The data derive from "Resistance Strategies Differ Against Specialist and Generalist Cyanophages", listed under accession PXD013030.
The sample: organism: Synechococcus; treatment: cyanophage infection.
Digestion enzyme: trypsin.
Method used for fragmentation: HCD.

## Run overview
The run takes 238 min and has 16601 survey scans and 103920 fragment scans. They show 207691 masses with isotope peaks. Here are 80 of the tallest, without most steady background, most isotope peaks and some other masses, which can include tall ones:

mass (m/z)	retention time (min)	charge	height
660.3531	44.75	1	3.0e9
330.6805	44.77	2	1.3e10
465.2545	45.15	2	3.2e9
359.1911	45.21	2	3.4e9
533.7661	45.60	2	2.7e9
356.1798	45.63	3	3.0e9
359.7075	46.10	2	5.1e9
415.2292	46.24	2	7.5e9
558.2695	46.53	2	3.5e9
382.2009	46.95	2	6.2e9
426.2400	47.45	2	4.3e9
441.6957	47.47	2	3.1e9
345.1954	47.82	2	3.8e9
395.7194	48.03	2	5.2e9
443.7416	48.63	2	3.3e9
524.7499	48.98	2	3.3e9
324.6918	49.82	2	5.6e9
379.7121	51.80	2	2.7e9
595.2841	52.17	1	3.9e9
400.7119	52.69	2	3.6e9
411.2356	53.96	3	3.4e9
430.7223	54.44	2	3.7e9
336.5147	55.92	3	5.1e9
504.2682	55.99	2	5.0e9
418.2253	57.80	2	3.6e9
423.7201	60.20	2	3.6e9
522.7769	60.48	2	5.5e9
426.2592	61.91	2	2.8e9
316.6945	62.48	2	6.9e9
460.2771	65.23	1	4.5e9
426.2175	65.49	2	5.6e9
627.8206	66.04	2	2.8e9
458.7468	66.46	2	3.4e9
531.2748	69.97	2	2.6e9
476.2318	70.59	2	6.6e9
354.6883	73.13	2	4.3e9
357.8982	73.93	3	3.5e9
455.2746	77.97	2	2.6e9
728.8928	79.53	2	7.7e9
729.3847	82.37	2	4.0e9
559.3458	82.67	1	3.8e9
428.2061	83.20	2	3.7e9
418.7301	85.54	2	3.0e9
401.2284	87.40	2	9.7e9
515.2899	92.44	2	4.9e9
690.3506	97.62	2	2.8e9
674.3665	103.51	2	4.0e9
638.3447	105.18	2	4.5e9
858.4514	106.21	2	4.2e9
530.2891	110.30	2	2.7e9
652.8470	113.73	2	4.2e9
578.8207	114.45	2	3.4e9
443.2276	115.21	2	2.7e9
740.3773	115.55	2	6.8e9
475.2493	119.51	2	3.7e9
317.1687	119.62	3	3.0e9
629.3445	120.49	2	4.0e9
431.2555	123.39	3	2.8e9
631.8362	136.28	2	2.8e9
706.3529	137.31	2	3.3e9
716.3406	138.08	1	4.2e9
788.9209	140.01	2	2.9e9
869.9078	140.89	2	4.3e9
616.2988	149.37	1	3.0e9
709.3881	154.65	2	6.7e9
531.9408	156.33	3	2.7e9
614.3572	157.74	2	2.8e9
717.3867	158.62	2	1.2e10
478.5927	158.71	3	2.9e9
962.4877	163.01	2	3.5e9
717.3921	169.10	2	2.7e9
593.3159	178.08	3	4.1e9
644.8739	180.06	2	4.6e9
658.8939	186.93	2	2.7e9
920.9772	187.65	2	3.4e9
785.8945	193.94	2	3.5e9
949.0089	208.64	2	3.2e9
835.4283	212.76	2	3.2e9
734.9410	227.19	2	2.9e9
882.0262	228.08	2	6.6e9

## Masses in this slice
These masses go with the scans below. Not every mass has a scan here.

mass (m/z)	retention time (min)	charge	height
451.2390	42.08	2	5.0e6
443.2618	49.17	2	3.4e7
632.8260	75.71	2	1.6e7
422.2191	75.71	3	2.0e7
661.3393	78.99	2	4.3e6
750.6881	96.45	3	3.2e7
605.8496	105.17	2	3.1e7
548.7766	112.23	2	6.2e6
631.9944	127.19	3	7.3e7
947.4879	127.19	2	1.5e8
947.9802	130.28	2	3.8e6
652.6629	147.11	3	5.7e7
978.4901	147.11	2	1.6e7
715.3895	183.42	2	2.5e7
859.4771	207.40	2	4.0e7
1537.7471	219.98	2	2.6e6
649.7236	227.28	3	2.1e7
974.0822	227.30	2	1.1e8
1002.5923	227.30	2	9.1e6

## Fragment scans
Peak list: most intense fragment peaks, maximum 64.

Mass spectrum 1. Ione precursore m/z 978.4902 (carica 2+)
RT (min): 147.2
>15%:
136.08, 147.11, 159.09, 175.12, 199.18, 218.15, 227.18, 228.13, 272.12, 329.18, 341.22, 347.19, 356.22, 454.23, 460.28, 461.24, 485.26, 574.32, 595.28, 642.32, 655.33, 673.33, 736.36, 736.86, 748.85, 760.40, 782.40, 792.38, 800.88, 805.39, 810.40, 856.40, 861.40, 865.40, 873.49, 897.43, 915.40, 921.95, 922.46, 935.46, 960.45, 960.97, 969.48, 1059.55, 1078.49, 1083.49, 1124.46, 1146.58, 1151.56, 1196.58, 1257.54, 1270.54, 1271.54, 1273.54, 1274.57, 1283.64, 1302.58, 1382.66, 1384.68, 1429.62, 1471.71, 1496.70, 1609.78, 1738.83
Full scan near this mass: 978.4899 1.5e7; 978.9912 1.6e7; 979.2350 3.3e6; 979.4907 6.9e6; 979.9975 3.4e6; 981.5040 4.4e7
Call: LLEESTHSGEIWNLEAK
ID confidence: firm
Matched peaks:
y1	147.11
imm(W)	159.09
a2	199.18
y2	218.15
b2	227.18
int NL	228.13
y3-H2O	329.18
y3	347.19
b3	356.22
y4	460.28
b4	485.26
y5	574.32
y11^2	642.32
b6-H2O	655.33
y13^2	736.36
y13^2 iso1	736.86
b13^2	748.85
y6	760.40
a7	782.40
b7-H2O	792.38
y14^2	800.88
b14^2	805.39
b7	810.40
y15-H2O^2	856.40
b15-NH3^2	861.40
y15^2	865.40
y7	873.49
b8	897.43
y16^2	921.95
y16^2 iso1	922.46
prec-H2O^2	969.48
y9	1059.55
b10	1083.49
y10	1146.58
b11	1196.58
y11	1283.64
b12	1382.66
y12	1384.68
y13	1471.71
b13	1496.70
b14	1609.78
b15	1738.83

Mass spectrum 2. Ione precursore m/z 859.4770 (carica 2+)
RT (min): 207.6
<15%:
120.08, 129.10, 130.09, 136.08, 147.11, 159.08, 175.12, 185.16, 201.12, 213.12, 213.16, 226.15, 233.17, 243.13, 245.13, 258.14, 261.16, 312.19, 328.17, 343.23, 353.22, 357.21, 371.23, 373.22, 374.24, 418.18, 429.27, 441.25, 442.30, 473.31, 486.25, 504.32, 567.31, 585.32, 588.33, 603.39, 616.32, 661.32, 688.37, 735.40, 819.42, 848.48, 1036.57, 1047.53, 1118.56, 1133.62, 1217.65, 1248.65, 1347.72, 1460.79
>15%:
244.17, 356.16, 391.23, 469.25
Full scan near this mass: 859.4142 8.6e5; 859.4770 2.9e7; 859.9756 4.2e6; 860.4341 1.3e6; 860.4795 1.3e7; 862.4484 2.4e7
Call: TGVLVDPSTLFDVQVK
ID confidence: firm
Matched peaks:
imm(F)	120.08
y1-H2O	129.10
y1-NH3	130.09
y1	147.11
b2	159.08
b3	258.14
a4	343.23
b4-H2O	353.22
y3-NH3	357.21
b4	371.23
y3	374.24
y4	473.31
y10^2	567.31
b6	585.32
y5	588.33
y11-NH3^2	616.32
int PSTLFD	661.32
y6	735.40
y7	848.48
y9	1036.57
y10	1133.62
y11	1248.65
y12	1347.72
y13	1460.79

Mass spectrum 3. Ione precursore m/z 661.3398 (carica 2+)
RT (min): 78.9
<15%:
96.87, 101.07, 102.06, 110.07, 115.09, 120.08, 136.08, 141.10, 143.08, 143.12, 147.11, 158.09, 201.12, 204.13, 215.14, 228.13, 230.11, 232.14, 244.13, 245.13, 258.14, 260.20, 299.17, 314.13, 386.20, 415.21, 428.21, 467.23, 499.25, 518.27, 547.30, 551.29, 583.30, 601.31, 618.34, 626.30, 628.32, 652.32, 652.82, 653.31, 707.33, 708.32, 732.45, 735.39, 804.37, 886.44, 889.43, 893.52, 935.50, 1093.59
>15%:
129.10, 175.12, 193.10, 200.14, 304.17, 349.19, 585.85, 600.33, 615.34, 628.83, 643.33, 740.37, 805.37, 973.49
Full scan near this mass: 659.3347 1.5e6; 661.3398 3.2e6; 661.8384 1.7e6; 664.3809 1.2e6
Call: [Carbamidomethyl]-YKSGVDPEELK
ID confidence: fair
Could also be: YK[Carbamidomethyl]SGVDPEELK - speculative
The site of the modification is ambiguous.
Matched peaks, taking the likeliest candidate:
imm(E)	102.06
y1-H2O	129.10
imm(Y)	136.08
y1	147.11
a1	193.10
int SGV	244.13
y2	260.20
y5-H2O^2	299.17
b2	349.19
y10^2	551.29
y5	615.34
prec-NH3^2	652.82
b6	707.33
y8	886.44
y9	973.49

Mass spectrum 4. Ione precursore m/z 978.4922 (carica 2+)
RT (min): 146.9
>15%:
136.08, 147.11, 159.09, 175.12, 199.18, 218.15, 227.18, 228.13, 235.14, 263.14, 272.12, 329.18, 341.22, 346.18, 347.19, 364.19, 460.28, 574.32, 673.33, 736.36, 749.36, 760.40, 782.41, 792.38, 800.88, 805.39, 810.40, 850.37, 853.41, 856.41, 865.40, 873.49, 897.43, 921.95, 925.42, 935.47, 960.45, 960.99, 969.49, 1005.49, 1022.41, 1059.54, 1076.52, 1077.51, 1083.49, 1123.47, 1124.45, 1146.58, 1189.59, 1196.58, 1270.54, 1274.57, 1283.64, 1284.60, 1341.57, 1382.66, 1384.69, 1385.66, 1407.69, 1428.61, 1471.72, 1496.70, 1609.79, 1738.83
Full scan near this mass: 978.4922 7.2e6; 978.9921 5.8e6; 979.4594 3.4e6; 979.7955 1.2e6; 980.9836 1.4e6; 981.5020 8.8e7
Same precursor as scan 1 and at about the same time. Shared peaks include that scan's y10, y11, y12, y13, y13^2, y14^2, y15^2 and y16^2.
Call: LLEESTHSGEIWNLEAK
ID confidence: firm
Matched peaks:
y1	147.11
imm(W)	159.09
a2	199.18
y2	218.15
b2	227.18
int NL	228.13
y3-H2O	329.18
y3	347.19
y4	460.28
y5	574.32
y13^2	736.36
y6	760.40
a7	782.41
b7-H2O	792.38
y14^2	800.88
b14^2	805.39
b7	810.40
y15-H2O^2	856.41
y15^2	865.40
y7	873.49
b8	897.43
y16^2	921.95
prec-H2O^2	969.49
y9	1059.54
b10	1083.49
y10	1146.58
b11	1196.58
y11	1283.64
b12	1382.66
y12	1384.69
y13	1471.72
b13	1496.70
b14	1609.79
b15	1738.83

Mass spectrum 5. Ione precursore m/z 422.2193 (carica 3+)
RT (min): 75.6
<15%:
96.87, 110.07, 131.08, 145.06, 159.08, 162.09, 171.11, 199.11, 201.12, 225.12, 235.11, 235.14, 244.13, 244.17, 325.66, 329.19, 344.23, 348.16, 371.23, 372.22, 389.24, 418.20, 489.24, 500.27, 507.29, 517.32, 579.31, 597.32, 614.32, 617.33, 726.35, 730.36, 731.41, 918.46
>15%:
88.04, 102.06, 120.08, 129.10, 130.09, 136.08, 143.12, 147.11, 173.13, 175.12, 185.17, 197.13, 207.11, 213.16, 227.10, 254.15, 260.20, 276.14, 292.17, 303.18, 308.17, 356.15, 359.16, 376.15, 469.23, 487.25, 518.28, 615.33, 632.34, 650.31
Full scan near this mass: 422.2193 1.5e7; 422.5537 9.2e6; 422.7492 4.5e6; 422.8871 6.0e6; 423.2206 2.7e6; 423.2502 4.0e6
Call: YKSGVDPEELK
ID confidence: firm
Matched peaks:
imm(D)	88.04
imm(E)	102.06
y1-H2O	129.10
y1-NH3	130.09
imm(Y)	136.08
y1	147.11
int SGV	244.13
y2	260.20
b2	292.17
y5^2	308.17
b6^2	325.66
int PEE	356.15
int SGVD	359.16
y3-H2O	371.23
int KSGV	372.22
y3	389.24
int PEEL	469.23
y9^2	487.25
y4-H2O	500.27
y4	518.28
y5	615.33
b6	650.31
y6	730.36

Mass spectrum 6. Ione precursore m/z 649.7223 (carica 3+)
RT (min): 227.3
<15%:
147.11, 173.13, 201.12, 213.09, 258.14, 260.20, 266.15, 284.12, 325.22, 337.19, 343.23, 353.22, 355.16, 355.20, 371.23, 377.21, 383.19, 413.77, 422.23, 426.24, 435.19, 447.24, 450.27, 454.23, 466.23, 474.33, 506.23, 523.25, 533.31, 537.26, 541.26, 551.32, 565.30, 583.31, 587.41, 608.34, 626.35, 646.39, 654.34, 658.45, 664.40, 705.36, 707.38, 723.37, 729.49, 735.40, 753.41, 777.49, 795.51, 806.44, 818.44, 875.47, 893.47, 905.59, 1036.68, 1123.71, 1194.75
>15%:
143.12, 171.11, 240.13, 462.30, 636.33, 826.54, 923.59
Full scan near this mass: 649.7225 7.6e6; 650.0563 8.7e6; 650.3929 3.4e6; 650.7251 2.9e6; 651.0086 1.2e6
Call: AVSIPDAVASLPPAALTLLK
ID confidence: firm
Matched peaks:
a2	143.12
y1	147.11
b2	171.11
int SI-CO	173.13
int SI	201.12
int PD	213.09
b3-H2O	240.13
b3	258.14
y2	260.20
int PPA	266.15
int PDA	284.12
int PPAA	337.19
a4	343.23
b4-H2O	353.22
b4	371.23
int PDAV	383.19
y8^2	413.77
b5-H2O	450.27
int PDAVA	454.23
y9^2	462.30
y4	474.33
int PDAVAS	541.26
int PPAALT	551.32
b6-H2O	565.30
b6	583.31
y5	587.41
a7	626.35
b7-H2O	636.33
b7	654.34
y6	658.45
y7	729.49
b8-H2O	735.40
b8	753.41
b9-H2O	806.44
y8	826.54
b10-H2O	893.47
y9-H2O	905.59
y9	923.59
y10	1036.68
y11	1123.71
y12	1194.75

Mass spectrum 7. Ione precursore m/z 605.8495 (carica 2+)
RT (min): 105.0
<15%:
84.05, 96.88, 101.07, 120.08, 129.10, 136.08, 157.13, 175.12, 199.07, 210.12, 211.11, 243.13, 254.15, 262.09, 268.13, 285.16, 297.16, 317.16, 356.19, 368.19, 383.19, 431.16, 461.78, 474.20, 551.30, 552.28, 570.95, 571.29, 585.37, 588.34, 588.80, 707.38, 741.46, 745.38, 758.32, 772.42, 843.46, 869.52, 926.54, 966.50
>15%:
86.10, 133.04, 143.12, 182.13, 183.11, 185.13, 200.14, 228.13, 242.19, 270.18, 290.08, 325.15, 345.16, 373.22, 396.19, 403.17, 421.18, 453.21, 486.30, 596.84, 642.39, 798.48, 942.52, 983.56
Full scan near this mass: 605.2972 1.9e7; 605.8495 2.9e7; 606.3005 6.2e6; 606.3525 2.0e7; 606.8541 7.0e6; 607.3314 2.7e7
Call: QVGGAGVGVLPTR
ID confidence: firm
Matched peaks:
imm(Q-NH3)	84.05
imm(L/I)	86.10
a1	101.07
y1	175.12
a2	200.14
b2-H2O	210.12
b2-NH3	211.11
b2	228.13
b3-NH3	268.13
int GVL	270.18
b3	285.16
b4-NH3	325.15
y3-NH3	356.19
y3	373.22
b5-NH3	396.19
b6-NH3	453.21
y4	486.30
b7-H2O	551.30
b7-NH3	552.28
y5	585.37
prec-H2O^2	596.84
y6	642.39
b9-H2O	707.38
y7	741.46
y8	798.48
y9	869.52
y10	926.54
y11	983.56

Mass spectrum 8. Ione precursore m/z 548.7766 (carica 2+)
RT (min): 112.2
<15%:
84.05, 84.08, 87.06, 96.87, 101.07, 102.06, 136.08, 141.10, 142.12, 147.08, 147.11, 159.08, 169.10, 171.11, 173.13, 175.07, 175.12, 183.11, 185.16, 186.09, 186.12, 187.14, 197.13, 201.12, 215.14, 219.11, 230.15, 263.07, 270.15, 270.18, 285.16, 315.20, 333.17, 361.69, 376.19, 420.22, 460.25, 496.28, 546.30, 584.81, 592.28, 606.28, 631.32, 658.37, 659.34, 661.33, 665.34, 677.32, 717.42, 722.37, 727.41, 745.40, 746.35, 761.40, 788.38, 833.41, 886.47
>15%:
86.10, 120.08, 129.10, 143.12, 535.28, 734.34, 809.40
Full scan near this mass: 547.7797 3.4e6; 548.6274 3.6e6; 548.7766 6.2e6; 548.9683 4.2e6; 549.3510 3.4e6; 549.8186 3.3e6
Call: SSLSGPVM[Oxidation]FR
ID confidence: firm
Matched peaks:
imm(L/I)	86.10
imm(F)	120.08
a2	147.08
b2	175.07
y1	175.12
b3-H2O	270.15
y5^2	333.17
y6^2	361.69
y6-CH4SO	658.37
y5	665.34
y6	722.37
y7-CH4SO	745.40
y7	809.40

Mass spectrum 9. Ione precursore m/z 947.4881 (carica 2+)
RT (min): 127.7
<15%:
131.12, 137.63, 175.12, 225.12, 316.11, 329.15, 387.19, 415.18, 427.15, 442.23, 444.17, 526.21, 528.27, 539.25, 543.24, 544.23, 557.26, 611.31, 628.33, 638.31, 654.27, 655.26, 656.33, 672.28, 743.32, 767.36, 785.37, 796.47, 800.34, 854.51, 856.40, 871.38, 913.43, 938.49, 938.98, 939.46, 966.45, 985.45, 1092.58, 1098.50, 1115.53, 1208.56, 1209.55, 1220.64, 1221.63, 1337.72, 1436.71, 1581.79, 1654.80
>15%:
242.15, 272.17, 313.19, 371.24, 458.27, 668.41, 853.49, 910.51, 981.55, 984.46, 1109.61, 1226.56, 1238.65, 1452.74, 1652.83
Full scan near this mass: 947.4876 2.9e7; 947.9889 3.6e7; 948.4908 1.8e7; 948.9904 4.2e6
Call: IQAEDVEQAGGQPISVPR
ID confidence: firm
Matched peaks:
y1	175.12
b2-NH3	225.12
b2	242.15
y2	272.17
b3	313.19
int AED	316.11
int QAE	329.15
y3	371.24
int AEDV	415.18
b4	442.23
int QAED	444.17
y4	458.27
b5-H2O	539.25
b5	557.26
a6	628.33
b6-H2O	638.31
b6	656.33
y6	668.41
b7-H2O	767.36
b7	785.37
y7	796.47
y8	853.49
y9	910.51
b8	913.43
prec-H2O^2	938.49
prec-H2O^2 iso1	938.98
b9-H2O	966.45
y10	981.55
b9	984.46
y11-NH3	1092.58
b11	1098.50
y11	1109.61
b12-H2O	1208.56
b12-NH3	1209.55
y12-H2O	1220.64
y12-NH3	1221.63
b12	1226.56
y12	1238.65
y13	1337.72
b14	1436.71
y14	1452.74
y15	1581.79
y16	1652.83

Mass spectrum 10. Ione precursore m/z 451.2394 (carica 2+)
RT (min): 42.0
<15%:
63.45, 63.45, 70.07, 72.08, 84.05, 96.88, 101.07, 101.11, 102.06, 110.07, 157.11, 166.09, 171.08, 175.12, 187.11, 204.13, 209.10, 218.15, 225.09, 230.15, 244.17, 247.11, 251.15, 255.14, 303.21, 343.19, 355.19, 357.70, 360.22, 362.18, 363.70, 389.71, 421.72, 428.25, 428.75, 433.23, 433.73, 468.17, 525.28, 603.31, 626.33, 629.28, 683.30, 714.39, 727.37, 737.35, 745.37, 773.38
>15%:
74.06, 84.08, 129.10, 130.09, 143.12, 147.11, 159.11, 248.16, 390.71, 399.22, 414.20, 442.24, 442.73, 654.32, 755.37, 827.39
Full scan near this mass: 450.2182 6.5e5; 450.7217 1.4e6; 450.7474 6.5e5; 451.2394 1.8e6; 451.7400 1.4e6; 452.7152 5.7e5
Call: RPEAAETK
ID confidence: firm
Matched peaks:
imm(P)	70.07
imm(T)	74.06
imm(E-H2O)	84.05
imm(K-NH3)	84.08
imm(K)	101.11
imm(E)	102.06
y1-H2O	129.10
y1-NH3	130.09
y1	147.11
y2-H2O	230.15
y2	248.16
prec-H2O^2	442.24
prec-NH3^2	442.73
b5	525.28
a6	626.33
b6	654.32
a7	727.37
b7-H2O	737.35
y7	745.37
b7	755.37

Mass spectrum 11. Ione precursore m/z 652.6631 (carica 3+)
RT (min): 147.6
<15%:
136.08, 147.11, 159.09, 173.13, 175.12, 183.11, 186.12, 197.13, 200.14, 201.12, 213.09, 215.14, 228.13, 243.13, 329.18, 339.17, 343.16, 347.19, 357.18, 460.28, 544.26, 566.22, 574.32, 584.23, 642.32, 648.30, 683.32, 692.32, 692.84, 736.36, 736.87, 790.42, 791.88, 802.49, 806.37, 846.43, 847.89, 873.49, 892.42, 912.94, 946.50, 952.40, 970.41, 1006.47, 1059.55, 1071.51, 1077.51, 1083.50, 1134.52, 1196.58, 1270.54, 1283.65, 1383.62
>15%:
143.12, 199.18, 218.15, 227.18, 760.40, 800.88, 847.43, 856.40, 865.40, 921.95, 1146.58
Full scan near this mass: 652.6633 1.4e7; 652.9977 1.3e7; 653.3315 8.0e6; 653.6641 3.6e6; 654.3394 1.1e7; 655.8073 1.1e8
Same neutral mass as scan 1, in a different charge state and at about the same time. Shared peaks include scan 1's y9, y10, y11, y11^2, y13^2, y14^2, y15^2 and y16^2.
Call: LLEESTHSGEIWNLEAK
ID confidence: firm
Matched peaks:
y1	147.11
imm(W)	159.09
a2	199.18
y2-H2O	200.14
y2-NH3	201.12
int LE-CO	215.14
y2	218.15
b2	227.18
int NL	228.13
int LE	243.13
y3-H2O	329.18
int NLE-H2O	339.17
y3	347.19
int NLE	357.18
y4	460.28
y5	574.32
y11^2	642.32
y12^2	692.84
y13^2	736.36
y6	760.40
y14-H2O^2	791.88
y14^2	800.88
y15-H2O^2	856.40
y15^2	865.40
y7	873.49
y16-H2O^2	912.94
y16^2	921.95
y9	1059.55
b10	1083.50
y10	1146.58
b11	1196.58
y11	1283.65

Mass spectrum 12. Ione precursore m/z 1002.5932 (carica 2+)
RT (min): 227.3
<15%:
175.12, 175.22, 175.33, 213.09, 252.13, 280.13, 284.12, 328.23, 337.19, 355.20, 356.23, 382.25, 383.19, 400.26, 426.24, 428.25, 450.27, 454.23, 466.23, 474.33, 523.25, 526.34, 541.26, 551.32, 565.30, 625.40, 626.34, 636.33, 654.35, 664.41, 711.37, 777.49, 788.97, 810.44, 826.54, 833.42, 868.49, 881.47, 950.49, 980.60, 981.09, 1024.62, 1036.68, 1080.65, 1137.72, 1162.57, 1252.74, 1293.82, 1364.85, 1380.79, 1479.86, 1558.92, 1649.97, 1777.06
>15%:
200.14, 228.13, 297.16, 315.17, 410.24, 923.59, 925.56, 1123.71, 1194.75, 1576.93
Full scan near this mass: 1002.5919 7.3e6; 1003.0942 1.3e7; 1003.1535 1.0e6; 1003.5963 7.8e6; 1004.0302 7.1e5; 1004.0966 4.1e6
Relative to scan 6, this peptide measures about 57.03 Da heavier. Shared peaks include scan 6's y4, y8, y9, y10, y11 and y12. Moved by the same mass: that scan's b2 to 228.13, b3 to 315.17, b4 to 428.25, b7 to 711.37, b8 to 810.44.
Call: [Carbamidomethyl]-AVSIPDAVASLPPAALTLLK
ID confidence: fair
Matched peaks:
a2	200.14
int PD	213.09
b2	228.13
int PDA	284.12
b3-H2O	297.16
b3	315.17
int PPAA	337.19
int PDAV	383.19
a4	400.26
b4-H2O	410.24
b4	428.25
int PPAAL	450.27
int PDAVA	454.23
y4	474.33
int PDAVAS	541.26
int PPAALT	551.32
b7	711.37
y16^2	788.97
b8	810.44
y8	826.54
b9	881.47
y9	923.59
b10-H2O	950.49
y10	1036.68
y11	1123.71
y12	1194.75
y13	1293.82
y14	1364.85
y16-H2O	1558.92
y16	1576.93
y18	1777.06

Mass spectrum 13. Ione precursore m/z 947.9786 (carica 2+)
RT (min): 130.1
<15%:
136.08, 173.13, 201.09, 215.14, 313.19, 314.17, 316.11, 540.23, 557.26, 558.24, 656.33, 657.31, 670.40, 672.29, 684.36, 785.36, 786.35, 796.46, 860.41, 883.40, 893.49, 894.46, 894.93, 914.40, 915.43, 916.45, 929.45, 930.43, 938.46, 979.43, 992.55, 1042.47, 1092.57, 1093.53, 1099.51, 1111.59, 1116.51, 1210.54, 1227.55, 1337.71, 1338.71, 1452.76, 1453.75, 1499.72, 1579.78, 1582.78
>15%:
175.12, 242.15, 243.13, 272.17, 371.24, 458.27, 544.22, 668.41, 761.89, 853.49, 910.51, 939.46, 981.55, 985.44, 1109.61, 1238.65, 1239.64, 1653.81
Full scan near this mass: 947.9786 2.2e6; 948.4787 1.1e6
Call: unidentified

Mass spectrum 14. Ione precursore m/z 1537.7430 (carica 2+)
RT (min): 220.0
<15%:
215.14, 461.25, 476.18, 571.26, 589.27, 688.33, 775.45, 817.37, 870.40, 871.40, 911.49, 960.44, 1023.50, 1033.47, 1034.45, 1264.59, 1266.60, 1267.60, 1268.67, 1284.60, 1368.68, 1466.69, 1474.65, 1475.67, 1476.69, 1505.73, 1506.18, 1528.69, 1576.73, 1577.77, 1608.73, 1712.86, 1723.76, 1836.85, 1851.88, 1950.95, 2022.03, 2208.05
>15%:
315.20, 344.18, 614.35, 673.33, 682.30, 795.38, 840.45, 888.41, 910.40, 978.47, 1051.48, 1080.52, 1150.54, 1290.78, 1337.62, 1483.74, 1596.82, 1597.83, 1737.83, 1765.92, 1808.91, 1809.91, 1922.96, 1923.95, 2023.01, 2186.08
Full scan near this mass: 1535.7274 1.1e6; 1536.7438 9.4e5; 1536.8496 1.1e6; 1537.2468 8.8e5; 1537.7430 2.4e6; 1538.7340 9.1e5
Call: TMNEIVEAYVNPDLPPEEWDTAQLVAK as its M+2 isotope
ID confidence: fair
Could also be: TMNEIVEAYVN[Deamidated]PDLPPEEWDTAQLVAK as its M+1 isotope - speculative
The 1 Da shift has two readings: isotope or deamidation.
Matched peaks, taking the likeliest candidate:
b4	476.18
b5-H2O	571.26
b5	589.27
b6	688.33
b7	817.37
b8-H2O	870.40
b8-NH3	871.40
b8	888.41
b9-H2O	1033.47
b9-NH3	1034.45
b9	1051.48
b10	1150.54
b11	1264.59
y12-H2O	1368.68
b13	1476.69
y13	1483.74
y14	1596.82
y14 iso1	1597.83
y16	1808.91
y16 iso1	1809.91
y17	1922.96
y17 iso1	1923.95
y18	2022.03
y18 iso1	2023.01

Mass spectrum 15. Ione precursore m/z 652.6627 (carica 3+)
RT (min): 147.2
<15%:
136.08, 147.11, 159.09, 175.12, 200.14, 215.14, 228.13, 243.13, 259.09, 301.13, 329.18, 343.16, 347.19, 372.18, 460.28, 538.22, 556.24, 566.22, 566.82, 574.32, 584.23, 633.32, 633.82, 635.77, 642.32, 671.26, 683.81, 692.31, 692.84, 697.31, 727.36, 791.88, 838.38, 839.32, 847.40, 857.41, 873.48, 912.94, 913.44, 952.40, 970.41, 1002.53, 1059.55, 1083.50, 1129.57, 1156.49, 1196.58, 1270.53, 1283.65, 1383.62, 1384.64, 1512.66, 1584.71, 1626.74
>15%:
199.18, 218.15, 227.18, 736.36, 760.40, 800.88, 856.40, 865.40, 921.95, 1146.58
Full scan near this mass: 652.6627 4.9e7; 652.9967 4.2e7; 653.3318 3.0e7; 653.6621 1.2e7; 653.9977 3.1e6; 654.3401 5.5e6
Same neutral mass as scan 1, at another charge and at about the same time. Recurring here: scan 1's y9, y10, y11, y11^2, y13^2, y14^2, y15^2 and y16^2.
Call: LLEESTHSGEIWNLEAK
ID confidence: firm
Matched peaks:
y1	147.11
imm(W)	159.09
a2	199.18
y2-H2O	200.14
int LE-CO	215.14
y2	218.15
b2	227.18
int NL	228.13
int LE	243.13
int EE	259.09
int WN	301.13
y3-H2O	329.18
y3	347.19
y4	460.28
y5	574.32
y11-H2O^2	633.32
y11-H2O^2 iso1	633.82
y11^2	642.32
y12^2	692.84
y13-H2O^2	727.36
y13^2	736.36
y6	760.40
y14-H2O^2	791.88
y14^2	800.88
y15-H2O^2	856.40
y15^2	865.40
y7	873.48
y16-H2O^2	912.94
y16-NH3^2	913.44
y16^2	921.95
y8	1002.53
y9	1059.55
b10	1083.50
y10	1146.58
b11	1196.58
y11	1283.65

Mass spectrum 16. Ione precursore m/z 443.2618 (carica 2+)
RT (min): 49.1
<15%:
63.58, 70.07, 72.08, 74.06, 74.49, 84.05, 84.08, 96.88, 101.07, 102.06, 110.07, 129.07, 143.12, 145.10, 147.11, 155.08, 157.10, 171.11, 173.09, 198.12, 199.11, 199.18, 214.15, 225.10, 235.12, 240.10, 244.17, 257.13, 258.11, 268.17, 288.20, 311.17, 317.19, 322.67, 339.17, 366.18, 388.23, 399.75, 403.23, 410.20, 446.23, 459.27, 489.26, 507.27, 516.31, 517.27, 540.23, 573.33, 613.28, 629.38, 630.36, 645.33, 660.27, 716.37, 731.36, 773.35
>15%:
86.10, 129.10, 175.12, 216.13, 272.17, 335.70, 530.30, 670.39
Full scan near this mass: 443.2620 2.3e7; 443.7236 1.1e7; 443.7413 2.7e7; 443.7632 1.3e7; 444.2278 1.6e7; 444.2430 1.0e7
Call: SKPGLVER
ID confidence: firm
Matched peaks:
imm(P)	70.07
imm(V)	72.08
imm(E-H2O)	84.05
imm(K-NH3)	84.08
imm(L/I)	86.10
imm(E)	102.06
y1	175.12
b2-H2O	198.12
b2-NH3	199.11
b2	216.13
int PGL	268.17
y6^2	335.70
y7^2	399.75
y3	403.23
y4	516.31
y5	573.33
y6	670.39
Probably mixed in: AGQIASSPR, charge 2, m/z 443.74; its peaks: b2 129.07, b3 257.13, y2 272.17, y4 446.23, y5 517.27, y6 630.36

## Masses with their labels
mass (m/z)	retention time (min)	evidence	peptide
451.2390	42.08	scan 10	RPEAAETK
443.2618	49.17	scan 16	SKPGLVER
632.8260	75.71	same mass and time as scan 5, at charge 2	YKSGVDPEELK
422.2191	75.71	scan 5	YKSGVDPEELK
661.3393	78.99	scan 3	[Carbamidomethyl]-YKSGVDPEELK (site uncertain)
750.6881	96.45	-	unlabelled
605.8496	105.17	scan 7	QVGGAGVGVLPTR
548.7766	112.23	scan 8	SSLSGPVM[Oxidation]FR
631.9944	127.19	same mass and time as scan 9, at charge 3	IQAEDVEQAGGQPISVPR
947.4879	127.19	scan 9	IQAEDVEQAGGQPISVPR
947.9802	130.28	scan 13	unlabelled
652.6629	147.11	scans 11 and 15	LLEESTHSGEIWNLEAK
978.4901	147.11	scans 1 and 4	LLEESTHSGEIWNLEAK
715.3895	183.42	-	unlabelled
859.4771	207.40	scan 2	TGVLVDPSTLFDVQVK
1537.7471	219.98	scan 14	TMNEIVEAYVNPDLPPEEWDTAQLVAK as its M+2 isotope (uncertain)
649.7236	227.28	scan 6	AVSIPDAVASLPPAALTLLK
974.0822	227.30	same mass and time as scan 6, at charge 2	AVSIPDAVASLPPAALTLLK
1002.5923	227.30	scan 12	[Carbamidomethyl]-AVSIPDAVASLPPAALTLLK (uncertain)